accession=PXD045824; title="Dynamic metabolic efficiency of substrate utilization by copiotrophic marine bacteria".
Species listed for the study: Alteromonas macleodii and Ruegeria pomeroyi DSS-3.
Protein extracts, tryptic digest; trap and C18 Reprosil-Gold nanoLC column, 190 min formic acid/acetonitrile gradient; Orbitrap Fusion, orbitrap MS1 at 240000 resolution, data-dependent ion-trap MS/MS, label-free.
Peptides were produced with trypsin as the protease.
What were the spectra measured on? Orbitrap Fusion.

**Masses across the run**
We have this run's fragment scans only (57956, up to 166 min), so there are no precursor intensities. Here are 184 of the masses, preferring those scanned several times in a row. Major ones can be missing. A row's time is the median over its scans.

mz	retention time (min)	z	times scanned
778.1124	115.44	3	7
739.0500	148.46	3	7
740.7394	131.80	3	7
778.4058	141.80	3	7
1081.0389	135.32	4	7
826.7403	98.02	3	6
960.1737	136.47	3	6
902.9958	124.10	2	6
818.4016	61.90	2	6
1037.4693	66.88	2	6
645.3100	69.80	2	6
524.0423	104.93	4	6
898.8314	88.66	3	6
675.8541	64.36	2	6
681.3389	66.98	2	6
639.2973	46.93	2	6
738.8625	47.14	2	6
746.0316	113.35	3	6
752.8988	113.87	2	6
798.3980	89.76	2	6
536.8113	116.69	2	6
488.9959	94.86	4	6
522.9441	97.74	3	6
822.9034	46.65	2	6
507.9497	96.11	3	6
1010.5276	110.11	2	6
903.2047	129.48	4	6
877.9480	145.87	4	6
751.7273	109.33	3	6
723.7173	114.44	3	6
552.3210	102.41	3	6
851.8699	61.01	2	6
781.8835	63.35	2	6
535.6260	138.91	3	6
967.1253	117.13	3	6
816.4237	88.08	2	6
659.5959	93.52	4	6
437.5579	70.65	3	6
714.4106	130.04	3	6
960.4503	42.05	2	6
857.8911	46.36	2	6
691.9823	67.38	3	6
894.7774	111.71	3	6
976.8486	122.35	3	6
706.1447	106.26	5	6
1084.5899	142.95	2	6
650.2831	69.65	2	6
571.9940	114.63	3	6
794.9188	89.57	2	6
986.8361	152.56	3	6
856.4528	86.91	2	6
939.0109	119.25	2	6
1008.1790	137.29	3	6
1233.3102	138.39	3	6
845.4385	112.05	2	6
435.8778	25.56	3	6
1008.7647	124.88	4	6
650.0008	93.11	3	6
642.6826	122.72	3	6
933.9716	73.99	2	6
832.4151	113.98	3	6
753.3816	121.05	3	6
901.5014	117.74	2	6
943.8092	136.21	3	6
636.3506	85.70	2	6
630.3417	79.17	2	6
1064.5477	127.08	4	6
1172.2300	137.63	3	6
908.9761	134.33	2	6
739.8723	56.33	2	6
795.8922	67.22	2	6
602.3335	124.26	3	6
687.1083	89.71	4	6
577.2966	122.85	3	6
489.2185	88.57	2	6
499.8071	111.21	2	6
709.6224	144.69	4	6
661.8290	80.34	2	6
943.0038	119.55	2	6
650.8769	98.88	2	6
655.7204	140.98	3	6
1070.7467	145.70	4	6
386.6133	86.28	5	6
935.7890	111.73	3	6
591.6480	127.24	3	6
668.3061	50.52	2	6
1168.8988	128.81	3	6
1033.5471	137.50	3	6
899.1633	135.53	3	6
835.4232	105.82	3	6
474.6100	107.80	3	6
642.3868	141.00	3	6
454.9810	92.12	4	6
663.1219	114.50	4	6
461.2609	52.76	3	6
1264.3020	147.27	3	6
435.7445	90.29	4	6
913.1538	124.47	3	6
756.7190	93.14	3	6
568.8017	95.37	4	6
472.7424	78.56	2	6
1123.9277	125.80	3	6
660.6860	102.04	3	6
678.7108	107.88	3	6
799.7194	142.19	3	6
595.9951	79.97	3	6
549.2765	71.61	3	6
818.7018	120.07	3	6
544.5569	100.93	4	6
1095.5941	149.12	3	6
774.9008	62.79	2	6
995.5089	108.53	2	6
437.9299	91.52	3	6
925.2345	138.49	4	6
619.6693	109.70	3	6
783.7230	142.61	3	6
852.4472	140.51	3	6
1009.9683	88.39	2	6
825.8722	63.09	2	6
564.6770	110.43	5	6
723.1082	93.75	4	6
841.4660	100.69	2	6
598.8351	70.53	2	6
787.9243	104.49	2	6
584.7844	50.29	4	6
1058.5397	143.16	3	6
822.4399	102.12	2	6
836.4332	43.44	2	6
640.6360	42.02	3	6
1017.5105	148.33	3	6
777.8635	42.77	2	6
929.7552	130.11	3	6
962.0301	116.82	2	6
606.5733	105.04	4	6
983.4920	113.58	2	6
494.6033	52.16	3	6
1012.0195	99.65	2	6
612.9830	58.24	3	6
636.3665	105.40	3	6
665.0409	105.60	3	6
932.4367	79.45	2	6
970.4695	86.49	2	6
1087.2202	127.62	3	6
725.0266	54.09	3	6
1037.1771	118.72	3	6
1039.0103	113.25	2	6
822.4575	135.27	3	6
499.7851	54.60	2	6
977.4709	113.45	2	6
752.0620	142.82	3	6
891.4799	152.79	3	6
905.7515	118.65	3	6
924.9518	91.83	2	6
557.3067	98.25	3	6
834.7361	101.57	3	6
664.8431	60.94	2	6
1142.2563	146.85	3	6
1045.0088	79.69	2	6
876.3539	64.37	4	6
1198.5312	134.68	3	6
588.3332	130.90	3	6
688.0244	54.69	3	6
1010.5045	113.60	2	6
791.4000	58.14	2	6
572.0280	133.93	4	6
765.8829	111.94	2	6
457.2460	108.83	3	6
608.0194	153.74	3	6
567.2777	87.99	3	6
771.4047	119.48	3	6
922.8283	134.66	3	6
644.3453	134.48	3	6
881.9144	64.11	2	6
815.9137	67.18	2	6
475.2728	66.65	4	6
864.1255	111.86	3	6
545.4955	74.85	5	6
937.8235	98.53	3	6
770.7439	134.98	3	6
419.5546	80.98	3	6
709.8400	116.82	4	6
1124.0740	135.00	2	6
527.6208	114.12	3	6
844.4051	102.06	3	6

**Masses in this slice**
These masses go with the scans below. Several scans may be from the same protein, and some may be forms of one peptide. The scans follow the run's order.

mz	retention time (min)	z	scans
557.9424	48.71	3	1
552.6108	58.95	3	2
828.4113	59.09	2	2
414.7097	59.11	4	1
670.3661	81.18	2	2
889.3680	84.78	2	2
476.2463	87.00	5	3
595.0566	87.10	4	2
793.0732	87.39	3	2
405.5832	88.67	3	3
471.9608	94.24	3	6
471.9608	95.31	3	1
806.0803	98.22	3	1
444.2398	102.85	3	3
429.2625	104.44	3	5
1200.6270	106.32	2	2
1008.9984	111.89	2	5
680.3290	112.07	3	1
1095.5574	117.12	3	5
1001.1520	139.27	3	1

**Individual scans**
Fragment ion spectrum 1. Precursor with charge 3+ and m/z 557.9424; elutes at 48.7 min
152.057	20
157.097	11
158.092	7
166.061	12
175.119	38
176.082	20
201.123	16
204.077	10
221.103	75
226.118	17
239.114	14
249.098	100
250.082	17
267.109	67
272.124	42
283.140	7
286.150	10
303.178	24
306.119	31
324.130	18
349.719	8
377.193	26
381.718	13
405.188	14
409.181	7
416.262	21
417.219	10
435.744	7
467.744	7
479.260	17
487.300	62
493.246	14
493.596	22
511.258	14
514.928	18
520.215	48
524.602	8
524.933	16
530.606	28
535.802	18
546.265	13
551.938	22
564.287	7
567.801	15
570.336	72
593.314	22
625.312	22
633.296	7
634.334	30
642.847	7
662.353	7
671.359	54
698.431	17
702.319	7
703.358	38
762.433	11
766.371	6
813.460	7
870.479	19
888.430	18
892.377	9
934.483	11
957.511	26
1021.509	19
Top hit: EHGVDLSGDKM[Oxidation]ALQR
Certainty: 99%
Assigned peaks: 157.097 [int(GV)], 158.092 [y1-NH3], 175.119 [y1], 201.123 [int(LS)], 239.114 [a2], 249.098 [b2-H2O], 267.109 [b2], 272.124 [int(GVD)], 286.150 [y2-NH3], 303.178 [y2], 306.119 [b3-H2O], 324.130 [b3], 349.719 [y6-CH4SO^2], 381.718 [y6^2], 405.188 [b4-H2O], 409.181 [int(HGVD)], 416.262 [y3], 435.744 [y8-CH4SO^2], 467.744 [y8^2], 479.260 [y9-CH4SO^2], 487.300 [y4], 511.258 [y9^2], 514.928 [y14^3], 520.215 [b5-H2O], 535.802 [y10-CH4SO^2], 551.938 [parent-H2O^3], 567.801 [y10^2], 570.336 [y5-CH4SO], 593.314 [y11-CH4SO^2], 625.312 [y11^2], 633.296 [b6-H2O], 634.334 [y5], 671.359 [y13-CH4SO^2], 698.431 [y6-CH4SO], 703.358 [y13^2], 762.433 [y6], 813.460 [y7-CH4SO], 870.479 [y8-CH4SO], 892.377 [b9-H2O], 934.483 [y8], 957.511 [y9-CH4SO], 1021.509 [y9]

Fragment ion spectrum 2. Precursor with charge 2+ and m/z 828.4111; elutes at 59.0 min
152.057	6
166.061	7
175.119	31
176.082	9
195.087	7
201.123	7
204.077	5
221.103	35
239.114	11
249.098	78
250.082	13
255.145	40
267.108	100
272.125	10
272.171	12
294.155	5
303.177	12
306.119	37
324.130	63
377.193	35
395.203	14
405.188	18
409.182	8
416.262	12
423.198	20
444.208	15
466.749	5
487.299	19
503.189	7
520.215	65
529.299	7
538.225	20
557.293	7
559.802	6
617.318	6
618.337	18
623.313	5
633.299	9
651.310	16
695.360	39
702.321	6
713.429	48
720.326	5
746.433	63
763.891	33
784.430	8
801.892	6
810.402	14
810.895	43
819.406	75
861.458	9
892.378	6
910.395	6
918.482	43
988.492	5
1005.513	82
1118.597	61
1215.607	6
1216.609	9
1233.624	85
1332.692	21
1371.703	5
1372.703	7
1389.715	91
Compared with scan 1, this peptide measures about 16.00 Da lighter. Recurring here: scan 1's b2, b3, y1, y2, y3 and y4. Moved by the same mass, divided by the ion's charge: that scan's y5 to 618.337, y6 to 746.433, y8 to 918.482, y9 to 1005.513, y10^2 to 559.802.
Top hit: EHGVDLSGDKMALQR
Certainty: 99%
Assigned peaks: 175.119 [y1], 195.087 [int(HG)], 201.123 [int(LS)], 239.114 [a2], 249.098 [b2-H2O], 267.108 [b2], 272.125 [int(GVD)], 294.155 [int(HGV)], 303.177 [y2], 306.119 [b3-H2O], 324.130 [b3], 395.203 [a4], 405.188 [b4-H2O], 409.182 [int(HGVD)], 416.262 [y3], 423.198 [b4], 487.299 [y4], 520.215 [b5-H2O], 538.225 [b5], 559.802 [y10^2], 617.318 [y11^2], 618.337 [y5], 623.313 [a6], 633.299 [b6-H2O], 651.310 [b6], 695.360 [y13^2], 720.326 [b7-H2O], 746.433 [y6], 763.891 [y14^2], 819.406 [parent-H2O^2], 861.458 [y7], 892.378 [b9-H2O], 910.395 [b9], 918.482 [y8], 988.492 [y9-NH3], 1005.513 [y9], 1118.597 [y10], 1215.607 [y11-H2O], 1216.609 [y11-NH3], 1233.624 [y11], 1332.692 [y12], 1371.703 [y13-H2O], 1372.703 [y13-H2O isotope], 1389.715 [y13]

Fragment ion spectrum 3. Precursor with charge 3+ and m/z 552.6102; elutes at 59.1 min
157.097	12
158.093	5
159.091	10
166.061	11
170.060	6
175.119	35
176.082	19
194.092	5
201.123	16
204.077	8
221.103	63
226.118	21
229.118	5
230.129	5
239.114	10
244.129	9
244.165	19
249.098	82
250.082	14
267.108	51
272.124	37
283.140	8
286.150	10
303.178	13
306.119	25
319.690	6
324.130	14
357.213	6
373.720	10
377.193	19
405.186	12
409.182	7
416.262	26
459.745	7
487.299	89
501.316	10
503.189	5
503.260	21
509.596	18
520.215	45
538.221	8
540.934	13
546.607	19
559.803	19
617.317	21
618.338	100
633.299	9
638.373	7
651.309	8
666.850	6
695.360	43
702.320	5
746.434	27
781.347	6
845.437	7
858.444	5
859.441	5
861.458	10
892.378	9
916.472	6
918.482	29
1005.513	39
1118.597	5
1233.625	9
The same neutral mass as scan 2, in a different charge state and at about the same time. Shared peaks include scan 2's y7, y8, y9, y10, y10^2, y11, y11^2 and y13^2.
Top hit: EHGVDLSGDKMALQR
Certainty: 99%
Assigned peaks: 157.097 [int(GV)], 158.093 [y1-NH3], 175.119 [y1], 201.123 [int(LS)], 229.118 [int(DL)], 239.114 [a2], 244.129 [int(DK)], 249.098 [b2-H2O], 267.108 [b2], 272.124 [int(GVD)], 286.150 [y2-NH3], 303.178 [y2], 306.119 [b3-H2O], 324.130 [b3], 373.720 [y6^2], 405.186 [b4-H2O], 409.182 [int(HGVD)], 416.262 [y3], 459.745 [y8^2], 487.299 [y4], 503.260 [y9^2], 509.596 [y14^3], 520.215 [b5-H2O], 538.221 [b5], 546.607 [parent-H2O^3], 559.803 [y10^2], 617.317 [y11^2], 618.338 [y5], 633.299 [b6-H2O], 651.309 [b6], 666.850 [y12^2], 695.360 [y13^2], 746.434 [y6], 861.458 [y7], 892.378 [b9-H2O], 918.482 [y8], 1005.513 [y9], 1118.597 [y10], 1233.625 [y11]

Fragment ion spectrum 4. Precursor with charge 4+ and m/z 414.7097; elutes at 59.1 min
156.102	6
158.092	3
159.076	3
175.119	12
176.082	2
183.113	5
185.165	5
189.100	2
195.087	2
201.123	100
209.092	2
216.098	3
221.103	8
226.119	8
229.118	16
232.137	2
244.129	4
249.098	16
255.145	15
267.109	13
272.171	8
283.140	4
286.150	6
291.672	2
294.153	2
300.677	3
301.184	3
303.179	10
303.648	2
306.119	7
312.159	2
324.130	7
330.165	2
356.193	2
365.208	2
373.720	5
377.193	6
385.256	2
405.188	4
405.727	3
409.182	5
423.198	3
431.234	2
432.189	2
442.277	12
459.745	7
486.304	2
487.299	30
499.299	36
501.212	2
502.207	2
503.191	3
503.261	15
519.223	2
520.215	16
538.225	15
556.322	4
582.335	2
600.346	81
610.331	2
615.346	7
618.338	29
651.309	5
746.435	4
Same neutral mass as scan 3, in a different charge state and at about the same time. Recurring here: that scan's y1, y2, y4, y5, y6, y6^2, y8^2 and y9^2.
Top hit: EHGVDLSGDKMALQR
Certainty: 99%
Assigned peaks: 158.092 [y1-NH3], 175.119 [y1], 249.098 [b2-H2O], 267.109 [b2], 286.150 [y2-NH3], 303.179 [y2], 306.119 [b3-H2O], 324.130 [b3], 365.208 [y6-NH3^2], 373.720 [y6^2], 405.188 [b4-H2O], 409.182 [int(HGVD)], 423.198 [b4], 431.234 [y7^2], 432.189 [int(GDKM)], 459.745 [y8^2], 487.299 [y4], 503.261 [y9^2], 520.215 [b5-H2O], 538.225 [b5], 618.338 [y5], 651.309 [b6], 746.435 [y6]
Likely also present: DITGGLPR/2 at m/z 414.73, with 229.118 [b2], 272.171 [y2], 330.165 [b3], 385.256 [y3], 442.277 [y4], 499.299 [y5], 600.346 [y6]

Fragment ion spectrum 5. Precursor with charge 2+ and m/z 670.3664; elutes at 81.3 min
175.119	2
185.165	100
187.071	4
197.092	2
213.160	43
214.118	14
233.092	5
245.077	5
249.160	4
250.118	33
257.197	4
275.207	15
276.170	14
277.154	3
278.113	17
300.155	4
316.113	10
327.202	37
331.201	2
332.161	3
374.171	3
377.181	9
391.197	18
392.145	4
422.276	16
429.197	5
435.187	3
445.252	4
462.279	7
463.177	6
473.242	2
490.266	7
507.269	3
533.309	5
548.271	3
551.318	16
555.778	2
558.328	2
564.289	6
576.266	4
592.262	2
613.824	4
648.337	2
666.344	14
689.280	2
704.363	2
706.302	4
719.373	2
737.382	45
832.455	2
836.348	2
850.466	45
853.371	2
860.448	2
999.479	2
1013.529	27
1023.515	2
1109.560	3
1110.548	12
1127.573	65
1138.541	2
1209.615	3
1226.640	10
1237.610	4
Top hit: IVNYLADEFKK
Certainty: 99%
Assigned peaks: 185.165 [a2], 187.071 [int(AD)], 213.160 [b2], 214.118 [int(VN)], 245.077 [int(DE)], 249.160 [int(YL-CO)], 250.118 [int(NY-CO)], 257.197 [y2-H2O], 275.207 [y2], 276.170 [int(FK)], 277.154 [int(YL)], 278.113 [int(NY)], 300.155 [int(LAD)], 316.113 [int(ADE)], 327.202 [b3], 377.181 [int(VNY)], 391.197 [int(NYL)], 392.145 [int(DEF)], 422.276 [y3], 429.197 [int(LADE)], 473.242 [b4-NH3], 490.266 [b4], 507.269 [y8^2], 533.309 [y4-H2O], 551.318 [y4], 555.778 [y9-NH3^2], 564.289 [y9^2], 613.824 [y10^2], 648.337 [y5-H2O], 666.344 [y5], 719.373 [y6-H2O], 737.382 [y6], 832.455 [y7-H2O], 850.466 [y7], 1013.529 [y8], 1109.560 [y9-H2O], 1110.548 [y9-NH3], 1127.573 [y9], 1209.615 [y10-NH3], 1226.640 [y10]

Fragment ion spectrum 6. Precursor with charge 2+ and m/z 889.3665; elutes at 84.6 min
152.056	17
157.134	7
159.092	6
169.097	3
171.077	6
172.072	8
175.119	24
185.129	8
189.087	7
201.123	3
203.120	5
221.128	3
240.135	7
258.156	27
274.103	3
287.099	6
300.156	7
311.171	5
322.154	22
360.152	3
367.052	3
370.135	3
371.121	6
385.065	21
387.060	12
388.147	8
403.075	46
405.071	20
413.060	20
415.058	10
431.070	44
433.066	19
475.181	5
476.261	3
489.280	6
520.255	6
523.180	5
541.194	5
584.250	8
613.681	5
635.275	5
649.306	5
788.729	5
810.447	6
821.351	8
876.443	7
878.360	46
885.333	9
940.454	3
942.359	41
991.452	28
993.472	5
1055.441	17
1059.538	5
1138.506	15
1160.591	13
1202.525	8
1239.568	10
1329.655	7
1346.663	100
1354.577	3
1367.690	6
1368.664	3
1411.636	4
Top hit: STNGDTFLGGEDFDM[Oxidation]R
Certainty: 99%
Assigned peaks: 171.077 [b2-H2O], 175.119 [y1], 189.087 [b2], 258.156 [y2-CH4SO], 322.154 [y2], 360.152 [b4], 475.181 [b5], 520.255 [y4-CH4SO], 584.250 [y4], 635.275 [y5-CH4SO], 878.360 [y8-CH4SO], 885.333 [y7], 942.359 [y8], 991.452 [y9-CH4SO], 1055.441 [y9], 1202.525 [y10], 1239.568 [y11-CH4SO]

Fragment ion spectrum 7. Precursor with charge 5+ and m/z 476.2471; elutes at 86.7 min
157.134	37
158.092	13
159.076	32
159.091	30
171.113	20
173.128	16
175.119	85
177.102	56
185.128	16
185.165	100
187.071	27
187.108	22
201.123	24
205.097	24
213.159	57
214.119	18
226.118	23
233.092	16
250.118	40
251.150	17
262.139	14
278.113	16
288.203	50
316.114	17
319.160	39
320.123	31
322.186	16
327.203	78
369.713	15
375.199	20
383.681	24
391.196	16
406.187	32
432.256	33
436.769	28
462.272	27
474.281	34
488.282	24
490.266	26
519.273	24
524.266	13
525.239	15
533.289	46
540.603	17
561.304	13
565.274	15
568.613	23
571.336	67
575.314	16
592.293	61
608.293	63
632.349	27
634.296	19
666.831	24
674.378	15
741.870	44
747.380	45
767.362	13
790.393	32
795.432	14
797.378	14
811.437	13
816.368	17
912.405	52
Compared with scan 5, this peptide measures about 1037.48 Da heavier. Recurring here: that scan's b2, b3 and b4.
Top hit: IVNYLADEFKKEHGVDLSGDK
Certainty: 99%
Assigned peaks: 185.165 [a2], 213.159 [b2], 262.139 [y2], 316.114 [int(ADE)], 319.160 [y3], 327.203 [b3], 391.196 [int(NYL)], 406.187 [y4], 462.272 [a4], 490.266 [b4], 519.273 [y5], 568.613 [y15^3], 592.293 [y16^3], 634.296 [y6], 674.378 [b6], 790.393 [y8]

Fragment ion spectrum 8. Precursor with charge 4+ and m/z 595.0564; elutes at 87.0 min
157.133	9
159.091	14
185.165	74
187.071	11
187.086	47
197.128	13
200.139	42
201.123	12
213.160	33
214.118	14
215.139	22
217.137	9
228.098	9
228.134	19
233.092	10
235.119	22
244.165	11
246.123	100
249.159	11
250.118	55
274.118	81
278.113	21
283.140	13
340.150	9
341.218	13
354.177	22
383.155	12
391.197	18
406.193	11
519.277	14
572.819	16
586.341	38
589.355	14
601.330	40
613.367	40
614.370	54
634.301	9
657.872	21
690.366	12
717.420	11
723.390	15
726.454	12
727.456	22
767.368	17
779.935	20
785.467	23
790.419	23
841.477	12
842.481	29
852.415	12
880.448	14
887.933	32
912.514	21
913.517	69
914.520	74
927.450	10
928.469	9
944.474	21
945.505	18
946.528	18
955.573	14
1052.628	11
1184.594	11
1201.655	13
Same neutral mass as scan 7, at another charge and at about the same time. The peaks in common include that scan's b2, y4, y5 and y6.
Top hit: IVNYLADEFKKEHGVDLSGDK
Certainty: 90%
Assigned peaks: 185.165 [a2], 213.160 [b2], 406.193 [y4], 519.277 [y5], 634.301 [y6], 852.415 [y15^2], 887.933 [y16^2], 927.450 [y9], 944.474 [y17^2], 1184.594 [y11]

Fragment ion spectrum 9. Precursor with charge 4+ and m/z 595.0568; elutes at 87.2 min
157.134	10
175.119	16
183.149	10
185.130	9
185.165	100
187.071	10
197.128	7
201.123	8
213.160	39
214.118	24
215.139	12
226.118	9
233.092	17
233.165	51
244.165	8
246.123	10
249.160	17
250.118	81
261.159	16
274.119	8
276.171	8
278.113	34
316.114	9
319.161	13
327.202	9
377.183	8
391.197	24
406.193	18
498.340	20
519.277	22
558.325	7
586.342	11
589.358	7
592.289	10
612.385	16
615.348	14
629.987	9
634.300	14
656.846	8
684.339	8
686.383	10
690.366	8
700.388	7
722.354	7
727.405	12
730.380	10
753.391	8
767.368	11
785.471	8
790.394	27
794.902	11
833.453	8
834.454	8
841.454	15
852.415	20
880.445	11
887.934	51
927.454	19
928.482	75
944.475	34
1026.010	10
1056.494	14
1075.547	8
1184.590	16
The same neutral mass as scan 7, in a different charge state and at about the same time. Shared peaks include scan 7's b2, b3, y3, y4, y5, y6, y8 and y16^3.
Top hit: IVNYLADEFKKEHGVDLSGDK
Certainty: 99%
Assigned peaks: 157.134 [int(LA-CO)], 185.130 [int(LA)], 185.165 [a2], 187.071 [int(AD)], 201.123 [int(LS)], 213.160 [b2], 214.118 [int(VN)], 250.118 [int(NY-CO)], 276.171 [int(FK)], 278.113 [int(NY)], 316.114 [int(ADE)], 319.161 [y3], 327.202 [b3], 377.183 [int(VNY)], 391.197 [int(NYL)], 406.193 [y4], 519.277 [y5], 592.289 [y16^3], 629.987 [y17^3], 634.300 [y6], 656.846 [y12^2], 684.339 [y18^3], 722.354 [y19^3], 730.380 [y13^2], 790.394 [y8], 794.902 [y14^2], 852.415 [y15^2], 887.934 [y16^2], 927.454 [y9], 944.475 [y17^2], 1026.010 [y18^2], 1056.494 [y10], 1184.590 [y11]
Likely also present: AGLREPEKPIGNYLFAGPTGVGK/4 at m/z 593.57, with 558.325 [y6], 615.348 [y7], 686.383 [y8], 753.391 [b7], 833.453 [y9]

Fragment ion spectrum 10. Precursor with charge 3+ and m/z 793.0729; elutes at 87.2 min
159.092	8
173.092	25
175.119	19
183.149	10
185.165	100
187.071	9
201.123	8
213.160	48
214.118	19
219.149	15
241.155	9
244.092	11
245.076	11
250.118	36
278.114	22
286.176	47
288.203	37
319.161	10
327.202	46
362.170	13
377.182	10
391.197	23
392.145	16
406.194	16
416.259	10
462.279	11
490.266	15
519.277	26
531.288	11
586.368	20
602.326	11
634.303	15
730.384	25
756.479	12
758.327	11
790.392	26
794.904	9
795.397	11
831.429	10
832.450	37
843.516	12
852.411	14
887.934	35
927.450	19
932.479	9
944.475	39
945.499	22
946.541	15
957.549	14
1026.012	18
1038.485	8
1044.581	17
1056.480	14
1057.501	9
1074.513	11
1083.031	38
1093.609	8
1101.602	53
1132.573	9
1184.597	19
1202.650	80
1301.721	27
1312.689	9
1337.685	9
Same neutral mass as scan 8, at another charge and at about the same time. Shared peaks include that scan's y4, y5, y6, y9, y11, y15^2, y16^2 and y17^2.
Top hit: IVNYLADEFKKEHGVDLSGDK
Certainty: 99%
Assigned peaks: 185.165 [a2], 187.071 [int(AD)], 201.123 [int(LS)], 213.160 [b2], 214.118 [int(VN)], 245.076 [int(DE)], 250.118 [int(NY-CO)], 278.114 [int(NY)], 319.161 [y3], 327.202 [b3], 377.182 [int(VNY)], 391.197 [int(NYL)], 392.145 [int(DEF)], 406.194 [y4], 490.266 [b4], 519.277 [y5], 634.303 [y6], 730.384 [y13^2], 790.392 [y8], 794.904 [y14^2], 852.411 [y15^2], 887.934 [y16^2], 927.450 [y9], 944.475 [y17^2], 1026.012 [y18^2], 1038.485 [y10-H2O], 1056.480 [y10], 1074.513 [y19-NH3^2], 1083.031 [y19^2], 1132.573 [y20^2], 1184.597 [y11], 1312.689 [y12]

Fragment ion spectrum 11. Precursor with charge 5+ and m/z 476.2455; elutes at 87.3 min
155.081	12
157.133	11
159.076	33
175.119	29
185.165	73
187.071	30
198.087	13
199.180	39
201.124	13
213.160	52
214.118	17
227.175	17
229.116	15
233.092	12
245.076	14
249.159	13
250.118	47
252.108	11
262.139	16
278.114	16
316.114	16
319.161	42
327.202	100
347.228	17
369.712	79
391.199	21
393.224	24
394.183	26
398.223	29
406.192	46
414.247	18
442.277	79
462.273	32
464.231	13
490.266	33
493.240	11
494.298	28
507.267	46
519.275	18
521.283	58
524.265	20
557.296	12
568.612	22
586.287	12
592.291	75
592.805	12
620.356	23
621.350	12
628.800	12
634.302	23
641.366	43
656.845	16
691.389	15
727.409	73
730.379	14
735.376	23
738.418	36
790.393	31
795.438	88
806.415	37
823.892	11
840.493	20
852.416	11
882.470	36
Same neutral mass as scan 8, at another charge and at about the same time. The peaks in common include that scan's b2, y4, y5, y6 and y15^2.
Top hit: IVNYLADEFKKEHGVDLSGDK
Certainty: 99%
Assigned peaks: 185.165 [a2], 213.160 [b2], 262.139 [y2], 316.114 [int(ADE)], 319.161 [y3], 327.202 [b3], 391.199 [int(NYL)], 406.192 [y4], 462.273 [a4], 464.231 [y9^2], 490.266 [b4], 519.275 [y5], 568.612 [y15^3], 592.291 [y16^3], 634.302 [y6], 656.845 [y12^2], 730.379 [y13^2], 790.393 [y8], 852.416 [y15^2]

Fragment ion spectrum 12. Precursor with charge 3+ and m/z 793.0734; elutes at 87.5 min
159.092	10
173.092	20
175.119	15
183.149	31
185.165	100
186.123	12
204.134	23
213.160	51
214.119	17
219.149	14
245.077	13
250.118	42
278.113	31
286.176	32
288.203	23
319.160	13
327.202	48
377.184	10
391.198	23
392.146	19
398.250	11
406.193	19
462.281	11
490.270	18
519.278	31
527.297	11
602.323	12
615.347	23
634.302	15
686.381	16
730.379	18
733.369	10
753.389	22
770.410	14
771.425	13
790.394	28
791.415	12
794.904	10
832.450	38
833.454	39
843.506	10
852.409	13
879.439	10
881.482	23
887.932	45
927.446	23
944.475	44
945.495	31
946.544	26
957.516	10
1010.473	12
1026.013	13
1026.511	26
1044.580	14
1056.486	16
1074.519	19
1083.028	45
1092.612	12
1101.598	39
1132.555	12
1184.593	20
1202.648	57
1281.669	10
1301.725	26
Same neutral mass as scan 9, in a different charge state and at about the same time. Recurring here: scan 9's y10, y11, y13^2, y14^2, y15^2, y16^2, y17^2 and y18^2.
Top hit: IVNYLADEFKKEHGVDLSGDK
Certainty: 98%
Assigned peaks: 185.165 [a2], 186.123 [int(VN-CO)], 213.160 [b2], 214.119 [int(VN)], 245.077 [int(DE)], 250.118 [int(NY-CO)], 278.113 [int(NY)], 319.160 [y3], 327.202 [b3], 377.184 [int(VNY)], 391.198 [int(NYL)], 392.146 [int(DEF)], 406.193 [y4], 490.270 [b4], 519.278 [y5], 634.302 [y6], 730.379 [y13^2], 733.369 [y7], 790.394 [y8], 794.904 [y14^2], 852.409 [y15^2], 887.932 [y16^2], 927.446 [y9], 944.475 [y17^2], 1026.013 [y18^2], 1026.511 [y18^2 isotope], 1056.486 [y10], 1074.519 [y19-NH3^2], 1083.028 [y19^2], 1132.555 [y20^2], 1184.593 [y11]

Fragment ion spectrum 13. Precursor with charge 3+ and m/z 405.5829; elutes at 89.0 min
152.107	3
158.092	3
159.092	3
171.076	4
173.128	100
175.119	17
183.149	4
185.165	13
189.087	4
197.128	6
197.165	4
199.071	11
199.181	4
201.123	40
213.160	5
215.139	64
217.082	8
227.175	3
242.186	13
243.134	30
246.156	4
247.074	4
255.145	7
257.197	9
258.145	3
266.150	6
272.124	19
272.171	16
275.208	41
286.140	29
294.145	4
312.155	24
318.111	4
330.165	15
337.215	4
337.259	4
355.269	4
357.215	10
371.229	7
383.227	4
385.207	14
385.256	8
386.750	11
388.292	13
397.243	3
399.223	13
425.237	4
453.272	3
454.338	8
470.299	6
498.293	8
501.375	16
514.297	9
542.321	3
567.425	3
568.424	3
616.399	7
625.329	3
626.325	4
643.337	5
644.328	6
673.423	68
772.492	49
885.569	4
Top hit: LESLVGDLIKK
Certainty: 99%
Assigned peaks: 173.128 [int(SL-CO)], 185.165 [int(LV-CO)], 189.087 [int(ES-CO)], 199.071 [int(ES-H2O)], 199.181 [int(LI-CO)], 201.123 [int(SL)], 213.160 [int(LV)], 215.139 [a2], 217.082 [int(ES)], 227.175 [int(LI)], 242.186 [int(IK)], 243.134 [b2], 257.197 [y2-H2O], 272.124 [int(VGD)], 275.208 [y2], 286.140 [int(GDL)], 312.155 [b3-H2O], 330.165 [b3], 337.215 [y6^2], 355.269 [int(LIK)], 357.215 [int(SLVG)], 385.207 [int(LVGD)], 386.750 [y7^2], 388.292 [y3], 399.223 [int(GDLI)], 425.237 [b4-H2O], 470.299 [int(DLIK)], 501.375 [y4], 542.321 [b5], 616.399 [y5], 673.423 [y6], 772.492 [y7], 885.569 [y8]

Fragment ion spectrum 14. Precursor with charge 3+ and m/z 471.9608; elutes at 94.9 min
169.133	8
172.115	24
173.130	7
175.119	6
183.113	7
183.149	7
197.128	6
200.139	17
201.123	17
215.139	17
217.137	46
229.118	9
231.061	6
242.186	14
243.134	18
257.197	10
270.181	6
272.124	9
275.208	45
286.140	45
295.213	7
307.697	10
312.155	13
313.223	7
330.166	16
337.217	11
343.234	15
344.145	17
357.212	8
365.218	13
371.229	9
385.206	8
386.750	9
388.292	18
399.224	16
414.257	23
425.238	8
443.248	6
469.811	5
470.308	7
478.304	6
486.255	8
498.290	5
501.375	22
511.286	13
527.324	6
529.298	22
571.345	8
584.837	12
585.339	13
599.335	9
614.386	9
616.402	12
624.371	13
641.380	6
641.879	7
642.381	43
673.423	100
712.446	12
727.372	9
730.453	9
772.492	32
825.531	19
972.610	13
Relative to scan 13, this peptide measures about 199.13 Da heavier. Shared peaks include scan 13's y2, y3, y4, y5, y6, y6^2, y7 and y7^2. Shifted by that mass: scan 13's b3 to 529.298 (b5 here).
Top hit: AKLESLVGDLIKK
Certainty: 99%
Assigned peaks: 173.130 [int(SL-CO)], 183.113 [b2-NH3], 200.139 [b2], 201.123 [int(SL)], 215.139 [int(LE-CO)], 229.118 [int(DL)], 242.186 [int(KL)], 243.134 [int(LE)], 257.197 [y2-H2O], 270.181 [int(LVG)], 272.124 [int(VGD)], 275.208 [y2], 286.140 [int(GDL)], 295.213 [b3-H2O], 312.155 [int(LES-H2O)], 313.223 [b3], 330.166 [int(LES)], 337.217 [y6^2], 357.212 [int(SLVG)], 371.229 [b7^2], 385.206 [int(LVGD)], 386.750 [y7^2], 388.292 [y3], 399.224 [int(GDLI)], 425.238 [b4-NH3], 443.248 [int(LESL)], 501.375 [y4], 511.286 [b5-H2O], 529.298 [b5], 614.386 [a6], 616.402 [y5], 624.371 [b6-H2O], 642.381 [b6], 673.423 [y6], 772.492 [y7], 972.610 [y9]

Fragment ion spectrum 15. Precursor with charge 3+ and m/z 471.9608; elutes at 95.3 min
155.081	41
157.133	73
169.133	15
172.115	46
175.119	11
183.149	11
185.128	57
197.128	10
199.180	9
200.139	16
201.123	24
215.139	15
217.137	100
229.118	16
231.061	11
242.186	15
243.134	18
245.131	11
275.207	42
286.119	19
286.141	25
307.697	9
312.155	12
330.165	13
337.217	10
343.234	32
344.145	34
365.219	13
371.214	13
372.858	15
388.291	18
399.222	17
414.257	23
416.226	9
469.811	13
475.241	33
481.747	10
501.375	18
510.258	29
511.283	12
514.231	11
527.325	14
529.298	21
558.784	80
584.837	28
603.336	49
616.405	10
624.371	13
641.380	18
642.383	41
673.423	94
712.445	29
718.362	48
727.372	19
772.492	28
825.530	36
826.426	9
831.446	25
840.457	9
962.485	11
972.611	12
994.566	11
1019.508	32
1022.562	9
Same precursor as scan 14 and at about the same time. Shared peaks include that scan's y2, y3, y4, y5, y6, y6^2, y7 and y9.
Top hit: AKLESLVGDLIKK
Certainty: 99%
Assigned peaks: 200.139 [b2], 275.207 [y2], 286.141 [int(GDL)], 312.155 [int(LES-H2O)], 330.165 [int(LES)], 337.217 [y6^2], 388.291 [y3], 399.222 [int(GDLI)], 501.375 [y4], 511.283 [b5-H2O], 529.298 [b5], 616.405 [y5], 624.371 [b6-H2O], 642.383 [b6], 673.423 [y6], 772.492 [y7], 972.611 [y9]

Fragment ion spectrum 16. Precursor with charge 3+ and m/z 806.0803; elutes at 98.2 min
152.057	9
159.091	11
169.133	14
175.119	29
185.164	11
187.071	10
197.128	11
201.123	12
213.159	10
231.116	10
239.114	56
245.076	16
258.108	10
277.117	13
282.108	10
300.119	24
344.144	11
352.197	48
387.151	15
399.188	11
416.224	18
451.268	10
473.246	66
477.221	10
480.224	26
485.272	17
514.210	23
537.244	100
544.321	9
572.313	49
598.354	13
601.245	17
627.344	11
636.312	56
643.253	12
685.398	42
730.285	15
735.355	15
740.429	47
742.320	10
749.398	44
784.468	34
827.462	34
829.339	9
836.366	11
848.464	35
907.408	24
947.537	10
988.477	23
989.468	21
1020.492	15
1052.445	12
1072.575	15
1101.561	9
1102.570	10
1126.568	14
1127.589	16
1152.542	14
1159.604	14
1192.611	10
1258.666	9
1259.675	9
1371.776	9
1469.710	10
Top hit: AALKDAGISPSDVDEVVLVGGM[Oxidation]TR
Certainty: 90%
Assigned peaks: 175.119 [y1], 282.108 [int(PSD-H2O)], 300.119 [int(PSD)], 344.144 [int(VDE)], 387.151 [int(SPSD)], 399.188 [int(PSDV)], 416.224 [y8-NH3^2], 473.246 [y5-CH4SO], 480.224 [y4], 514.210 [int(PSDVD)], 537.244 [y5], 572.313 [y6-CH4SO], 627.344 [b7], 636.312 [y6], 643.253 [int(PSDVDE)], 685.398 [y7-CH4SO], 735.355 [b15^2], 740.429 [b8], 749.398 [y7], 784.468 [y8-CH4SO], 827.462 [b9], 848.464 [y8], 947.537 [y9], 1126.568 [b12], 1469.710 [b15]

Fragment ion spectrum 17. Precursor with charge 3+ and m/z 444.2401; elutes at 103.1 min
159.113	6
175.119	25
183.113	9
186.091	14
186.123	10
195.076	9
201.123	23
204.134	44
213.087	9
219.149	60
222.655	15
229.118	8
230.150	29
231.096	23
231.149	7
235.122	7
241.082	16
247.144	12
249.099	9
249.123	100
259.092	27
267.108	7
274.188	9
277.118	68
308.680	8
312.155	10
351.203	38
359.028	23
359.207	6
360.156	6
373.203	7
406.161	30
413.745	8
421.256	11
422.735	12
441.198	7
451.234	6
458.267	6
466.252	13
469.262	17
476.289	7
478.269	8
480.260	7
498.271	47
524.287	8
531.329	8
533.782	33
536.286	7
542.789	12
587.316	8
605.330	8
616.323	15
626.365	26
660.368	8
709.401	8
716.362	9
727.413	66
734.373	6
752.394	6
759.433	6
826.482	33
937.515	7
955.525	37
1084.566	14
Top hit: VFEEVTKFFGK
Certainty: 99%
Assigned peaks: 183.113 [int(VT-H2O)], 186.123 [y2-H2O], 201.123 [int(VT)], 204.134 [y2], 219.149 [a2], 229.118 [int(EV)], 230.150 [int(TK)], 231.096 [int(EE-CO)], 241.082 [int(EE-H2O)], 247.144 [b2], 249.123 [int(FE-CO)], 259.092 [int(EE)], 277.118 [int(FE)], 351.203 [y3], 406.161 [int(FEE)], 413.745 [y7^2], 469.262 [y8-H2O^2], 476.289 [int(VTKF)], 478.269 [y8^2], 480.260 [y4-H2O], 498.271 [y4], 524.287 [int(TKFF)], 533.782 [y9-H2O^2], 542.789 [y9^2], 616.323 [y10^2], 626.365 [y5], 709.401 [y6-H2O], 727.413 [y6], 826.482 [y7], 937.515 [y8-H2O], 955.525 [y8], 1084.566 [y9]

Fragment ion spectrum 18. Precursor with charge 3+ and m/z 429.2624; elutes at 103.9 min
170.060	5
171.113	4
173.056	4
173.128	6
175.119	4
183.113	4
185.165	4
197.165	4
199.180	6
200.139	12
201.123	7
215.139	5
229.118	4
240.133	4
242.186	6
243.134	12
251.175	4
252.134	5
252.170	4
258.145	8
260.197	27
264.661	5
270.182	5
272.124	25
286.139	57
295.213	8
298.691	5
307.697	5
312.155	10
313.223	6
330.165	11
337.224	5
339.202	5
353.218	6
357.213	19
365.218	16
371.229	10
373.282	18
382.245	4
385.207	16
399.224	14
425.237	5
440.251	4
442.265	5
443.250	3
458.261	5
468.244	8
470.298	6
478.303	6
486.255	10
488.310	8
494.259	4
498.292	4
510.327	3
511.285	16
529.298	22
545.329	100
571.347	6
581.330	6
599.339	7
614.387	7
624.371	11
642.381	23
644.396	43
Against scan 14, this peptide measures about 128.10 Da lighter. Recurring here: that scan's b2, b3, b5, b6 and b7^2. Moved by the same mass: scan 14's y3 to 260.197 (y2 here), y4 to 373.282 (y3 here), y5 to 488.310 (y4 here), y6 to 545.329 (y5 here), y7 to 644.396 (y6 here).
Top hit: AKLESLVGDLIK
Certainty: 99%
Assigned peaks: 173.056 [int(GD)], 173.128 [int(SL-CO)], 183.113 [b2-NH3], 200.139 [b2], 201.123 [int(SL)], 215.139 [int(LE-CO)], 229.118 [int(DL)], 242.186 [y2-H2O], 243.134 [int(LE)], 260.197 [y2], 270.182 [int(LVG)], 272.124 [int(VGD)], 286.139 [int(GDL)], 295.213 [b3-H2O], 312.155 [int(LES-H2O)], 313.223 [b3], 330.165 [int(LES)], 357.213 [int(SLVG)], 371.229 [b7^2], 373.282 [y3], 385.207 [int(LVGD)], 399.224 [int(GDLI)], 425.237 [b4-NH3], 442.265 [b4], 443.250 [int(LESL)], 458.261 [int(KLES)], 470.298 [y4-H2O], 488.310 [y4], 511.285 [b5-H2O], 529.298 [b5], 545.329 [y5], 614.387 [a6], 624.371 [b6-H2O], 642.381 [b6], 644.396 [y6]

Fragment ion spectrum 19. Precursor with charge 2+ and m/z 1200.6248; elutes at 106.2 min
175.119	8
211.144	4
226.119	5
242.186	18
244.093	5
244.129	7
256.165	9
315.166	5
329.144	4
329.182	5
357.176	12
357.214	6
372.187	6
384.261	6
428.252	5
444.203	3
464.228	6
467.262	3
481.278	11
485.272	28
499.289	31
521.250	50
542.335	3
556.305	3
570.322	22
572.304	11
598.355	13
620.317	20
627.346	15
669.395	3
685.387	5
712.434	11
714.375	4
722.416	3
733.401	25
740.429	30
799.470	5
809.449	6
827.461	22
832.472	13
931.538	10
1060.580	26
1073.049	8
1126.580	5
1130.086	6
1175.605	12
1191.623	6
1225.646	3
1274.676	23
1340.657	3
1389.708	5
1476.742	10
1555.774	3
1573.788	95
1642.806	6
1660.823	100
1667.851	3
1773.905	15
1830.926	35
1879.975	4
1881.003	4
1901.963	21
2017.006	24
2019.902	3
Against scan 16, the neutral mass is about 15.98 Da lighter. The peaks in common include scan 16's b7, b8, b9, b12 and y1. Shifted by that mass: that scan's y4 to 464.228, y5 to 521.250, y6 to 620.317, y7 to 733.401, y8 to 832.472.
Top hit: AALKDAGISPSDVDEVVLVGGMTR
Certainty: 99%
Assigned peaks: 175.119 [y1], 242.186 [int(LK)], 244.093 [int(DAG)], 244.129 [int(KD)], 256.165 [b3], 315.166 [int(KDA)], 329.182 [int(AGIS)], 357.176 [int(DAGI)], 357.214 [int(LKD)], 372.187 [int(KDAG)], 384.261 [b4], 428.252 [int(ALKD)], 464.228 [y4], 481.278 [b5-H2O], 499.289 [b5], 521.250 [y5], 570.322 [b6], 620.317 [y6], 627.346 [b7], 712.434 [a8], 722.416 [b8-H2O], 733.401 [y7], 740.429 [b8], 799.470 [a9], 809.449 [b9-H2O], 827.461 [b9], 832.472 [y8], 931.538 [y9], 1060.580 [y10], 1073.049 [y21^2], 1126.580 [b12], 1175.605 [y11], 1191.623 [parent-H2O^2], 1225.646 [b13], 1274.676 [y12], 1340.657 [b14], 1389.708 [y13], 1476.742 [y14], 1555.774 [y15-H2O], 1573.788 [y15], 1642.806 [y16-H2O], 1660.823 [y16], 1667.851 [b17], 1773.905 [y17], 1830.926 [y18], 1901.963 [y19], 2017.006 [y20]

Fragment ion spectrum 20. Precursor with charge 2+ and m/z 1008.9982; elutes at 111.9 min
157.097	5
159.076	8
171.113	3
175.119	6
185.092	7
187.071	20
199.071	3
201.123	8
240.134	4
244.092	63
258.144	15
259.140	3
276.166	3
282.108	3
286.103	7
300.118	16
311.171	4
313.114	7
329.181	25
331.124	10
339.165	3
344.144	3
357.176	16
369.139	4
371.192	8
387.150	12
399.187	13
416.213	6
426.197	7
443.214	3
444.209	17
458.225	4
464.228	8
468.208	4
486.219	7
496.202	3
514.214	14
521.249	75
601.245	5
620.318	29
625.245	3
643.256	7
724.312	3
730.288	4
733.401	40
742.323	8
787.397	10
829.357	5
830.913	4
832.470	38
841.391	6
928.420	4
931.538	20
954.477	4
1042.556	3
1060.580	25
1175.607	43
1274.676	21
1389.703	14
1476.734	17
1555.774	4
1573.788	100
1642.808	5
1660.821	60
Relative to scan 19, this peptide measures about 383.25 Da lighter. Recurring here: scan 19's y9, y10, y11, y12, y13, y14, y15 and y16. Moved by the same mass: scan 19's b6 to 187.071 (b2 here), b7 to 244.092 (b3 here), b8 to 357.176 (b4 here), b9 to 444.209 (b5 here).
Top hit: DAGISPSDVDEVVLVGGMTR
Certainty: 99%
Assigned peaks: 157.097 [int(VG)], 159.076 [a2], 171.113 [int(GI)], 175.119 [y1], 185.092 [int(SP)], 187.071 [b2], 201.123 [int(IS)], 240.134 [int(GIS-H2O)], 244.092 [b3], 258.144 [int(GIS)], 259.140 [y2-NH3], 276.166 [y2], 282.108 [int(PSD-H2O)], 300.118 [int(PSD)], 329.181 [a4], 339.165 [b4-H2O], 344.144 [int(VDE)], 357.176 [b4], 387.150 [int(SPSD)], 399.187 [int(PSDV)], 416.213 [a5], 426.197 [b5-H2O], 443.214 [int(VDEV)], 444.209 [b5], 464.228 [y4], 514.214 [int(PSDVD)], 521.249 [y5], 620.318 [y6], 643.256 [int(PSDVDE)], 733.401 [y7], 787.397 [y15^2], 830.913 [y16^2], 832.470 [y8], 931.538 [y9], 1060.580 [y10], 1175.607 [y11], 1274.676 [y12], 1389.703 [y13], 1476.734 [y14], 1555.774 [y15-H2O], 1573.788 [y15], 1642.808 [y16-H2O], 1660.821 [y16]

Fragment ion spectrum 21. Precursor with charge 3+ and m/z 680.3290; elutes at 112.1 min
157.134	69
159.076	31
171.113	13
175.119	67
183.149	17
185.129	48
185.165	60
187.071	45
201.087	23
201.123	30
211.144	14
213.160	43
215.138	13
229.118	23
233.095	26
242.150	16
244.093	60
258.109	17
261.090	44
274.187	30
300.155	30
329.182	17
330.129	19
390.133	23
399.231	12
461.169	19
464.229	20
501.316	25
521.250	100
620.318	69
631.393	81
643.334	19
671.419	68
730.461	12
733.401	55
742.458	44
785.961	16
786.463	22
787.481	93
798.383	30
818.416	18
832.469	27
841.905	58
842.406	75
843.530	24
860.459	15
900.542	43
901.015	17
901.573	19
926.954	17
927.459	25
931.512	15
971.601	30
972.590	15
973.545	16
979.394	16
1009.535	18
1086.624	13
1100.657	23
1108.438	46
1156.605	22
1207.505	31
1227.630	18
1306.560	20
Against scan 20, this peptide measures about 21.98 Da heavier. Recurring here: that scan's b2, b3, y1, y4, y5, y6, y7 and y8. Shifted by that mass, divided by the ion's charge: that scan's y15^2 to 798.383, y16^2 to 841.905.
Top hit: DAGISPSDVDEVVLVGGMTR with a sodium ion in place of a proton (+21.982 Da); the site is not settled
Certainty: 90%
Assigned peaks: 159.076 [a2], 175.119 [y1], 187.071 [b2], 242.150 [int(AGI)], 244.093 [b3], 329.182 [int(AGIS)], 464.229 [y4], 521.250 [y5], 620.318 [y6], 733.401 [y7], 798.383 [y15^2], 832.469 [y8], 841.905 [y16^2], 842.406 [y16^2 isotope], 926.954 [y18^2], 927.459 [y18^2 isotope], 979.394 [b10], 1108.438 [b11], 1207.505 [b12]

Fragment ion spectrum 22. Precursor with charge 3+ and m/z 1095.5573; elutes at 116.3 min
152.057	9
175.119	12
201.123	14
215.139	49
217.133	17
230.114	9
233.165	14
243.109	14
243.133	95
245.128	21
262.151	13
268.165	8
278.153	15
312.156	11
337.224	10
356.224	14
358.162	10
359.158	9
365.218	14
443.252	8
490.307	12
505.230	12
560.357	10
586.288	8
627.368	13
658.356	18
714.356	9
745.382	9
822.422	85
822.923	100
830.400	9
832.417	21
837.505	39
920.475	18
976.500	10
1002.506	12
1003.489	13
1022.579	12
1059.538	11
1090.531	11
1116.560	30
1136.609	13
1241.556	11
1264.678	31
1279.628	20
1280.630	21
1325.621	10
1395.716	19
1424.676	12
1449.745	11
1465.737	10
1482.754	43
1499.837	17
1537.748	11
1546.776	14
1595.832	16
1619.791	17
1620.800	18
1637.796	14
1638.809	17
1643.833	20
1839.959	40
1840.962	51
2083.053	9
Top hit: IELSSTTQTEINQPFISMGANGQPLHLVMK
Certainty: 99%
Assigned peaks: 215.139 [a2], 243.109 [int(GAN)], 243.133 [b2], 278.153 [y2], 356.224 [b3], 359.158 [int(QTE)], 443.252 [b4], 490.307 [y4], 560.357 [int(PLHLV)], 627.368 [y5], 714.356 [b7-H2O], 837.505 [y7], 920.475 [y17^2], 1022.579 [y9], 1090.531 [b10], 1136.609 [y10], 1264.678 [y12], 1395.716 [y13], 1465.737 [y14-NH3], 1482.754 [y14], 1595.832 [y15], 1839.959 [y17], 1840.962 [y17 isotope]
Likely also present: FIDELPEDHVEVLTPPGLYGGGLSSPGIESR/3 at m/z 1094.21, with 175.119 [y1], 262.151 [y2], 505.230 [b4], 745.382 [y7], 832.417 [y8], 1059.538 [y11], 1116.560 [y12], 1279.628 [y13], 1546.776 [y16], 1637.796 [b14], 1643.833 [y17]

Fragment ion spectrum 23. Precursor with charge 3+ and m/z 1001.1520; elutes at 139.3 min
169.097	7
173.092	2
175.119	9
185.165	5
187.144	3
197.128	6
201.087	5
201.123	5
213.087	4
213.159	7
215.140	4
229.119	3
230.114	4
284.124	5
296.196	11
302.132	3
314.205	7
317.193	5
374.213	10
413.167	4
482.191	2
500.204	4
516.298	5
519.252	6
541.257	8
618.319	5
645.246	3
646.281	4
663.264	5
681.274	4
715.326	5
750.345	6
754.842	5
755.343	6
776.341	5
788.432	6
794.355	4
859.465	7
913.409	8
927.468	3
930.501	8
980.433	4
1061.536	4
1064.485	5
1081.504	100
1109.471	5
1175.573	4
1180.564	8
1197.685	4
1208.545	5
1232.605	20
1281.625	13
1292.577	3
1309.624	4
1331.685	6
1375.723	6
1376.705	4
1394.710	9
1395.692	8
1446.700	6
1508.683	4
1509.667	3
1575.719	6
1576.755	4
Top hit: ETAESYLGEEVTQAVITVPAYFNDAQR
Certainty: 99%
Assigned peaks: 169.097 [int(PA)], 173.092 [int(TA)], 175.119 [y1], 185.165 [int(VI-CO)], 187.144 [int(IT-CO)], 197.128 [int(VP)], 201.087 [int(AE)], 201.123 [int(VT)], 213.087 [b2-H2O], 213.159 [int(VI)], 215.140 [int(IT)], 229.119 [int(EV)], 230.114 [int(TQ)], 284.124 [b3-H2O], 296.196 [int(VIT-H2O)], 302.132 [b3], 314.205 [int(VIT)], 374.213 [y3], 413.167 [b4-H2O], 500.204 [b5-H2O], 541.257 [y9^2], 663.264 [b6-H2O], 681.274 [b6], 750.345 [y6], 776.341 [b7-H2O], 794.355 [b7], 913.409 [y7], 980.433 [b9], 1064.485 [y9-NH3], 1081.504 [y9], 1109.471 [b10], 1180.564 [y10], 1208.545 [b11], 1281.625 [y11], 1376.705 [y12-H2O], 1394.710 [y12], 1508.683 [b14]

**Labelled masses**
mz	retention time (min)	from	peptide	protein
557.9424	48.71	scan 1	EHGVDLSGDKM[Oxidation]ALQR	dnaK
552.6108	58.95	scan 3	EHGVDLSGDKMALQR	dnaK
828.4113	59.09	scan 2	EHGVDLSGDKMALQR	dnaK
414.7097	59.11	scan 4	EHGVDLSGDKMALQR	dnaK
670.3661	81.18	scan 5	IVNYLADEFKK	dnaK
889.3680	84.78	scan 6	STNGDTFLGGEDFDM[Oxidation]R	dnaK
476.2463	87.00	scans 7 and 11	IVNYLADEFKKEHGVDLSGDK	dnaK
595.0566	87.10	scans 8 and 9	IVNYLADEFKKEHGVDLSGDK	dnaK
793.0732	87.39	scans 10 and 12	IVNYLADEFKKEHGVDLSGDK	dnaK
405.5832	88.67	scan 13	LESLVGDLIKK	dnaK
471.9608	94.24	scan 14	AKLESLVGDLIKK	dnaK
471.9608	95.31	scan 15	AKLESLVGDLIKK	dnaK
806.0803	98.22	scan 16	AALKDAGISPSDVDEVVLVGGM[Oxidation]TR	dnaK
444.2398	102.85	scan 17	VFEEVTKFFGK	dnaK
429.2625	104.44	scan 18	AKLESLVGDLIK	dnaK
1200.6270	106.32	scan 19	AALKDAGISPSDVDEVVLVGGMTR	dnaK
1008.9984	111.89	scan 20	DAGISPSDVDEVVLVGGMTR	dnaK
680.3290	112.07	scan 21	DAGISPSDVDEVVLVGGMTR and a sodium ion in place of a proton (+21.982 Da), position not fixed by the fragments	dnaK
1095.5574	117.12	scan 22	IELSSTTQTEINQPFISMGANGQPLHLVMK	dnaK
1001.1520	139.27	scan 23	ETAESYLGEEVTQAVITVPAYFNDAQR	dnaK

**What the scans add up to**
- Scans 1, 2, 3, 4, 5, 6, 7, 8, 9, 10, 11, 12, 13, 14, 15, 16, 17, 18, 19, 20, 21, 22 and 23: 12 peptides of Chaperone protein DnaK (dnaK, Q5LWJ6). These scans cover residues 124-150, 214-255, 265-294, 298-310, 317-340 and 344-354 of its 637 residues.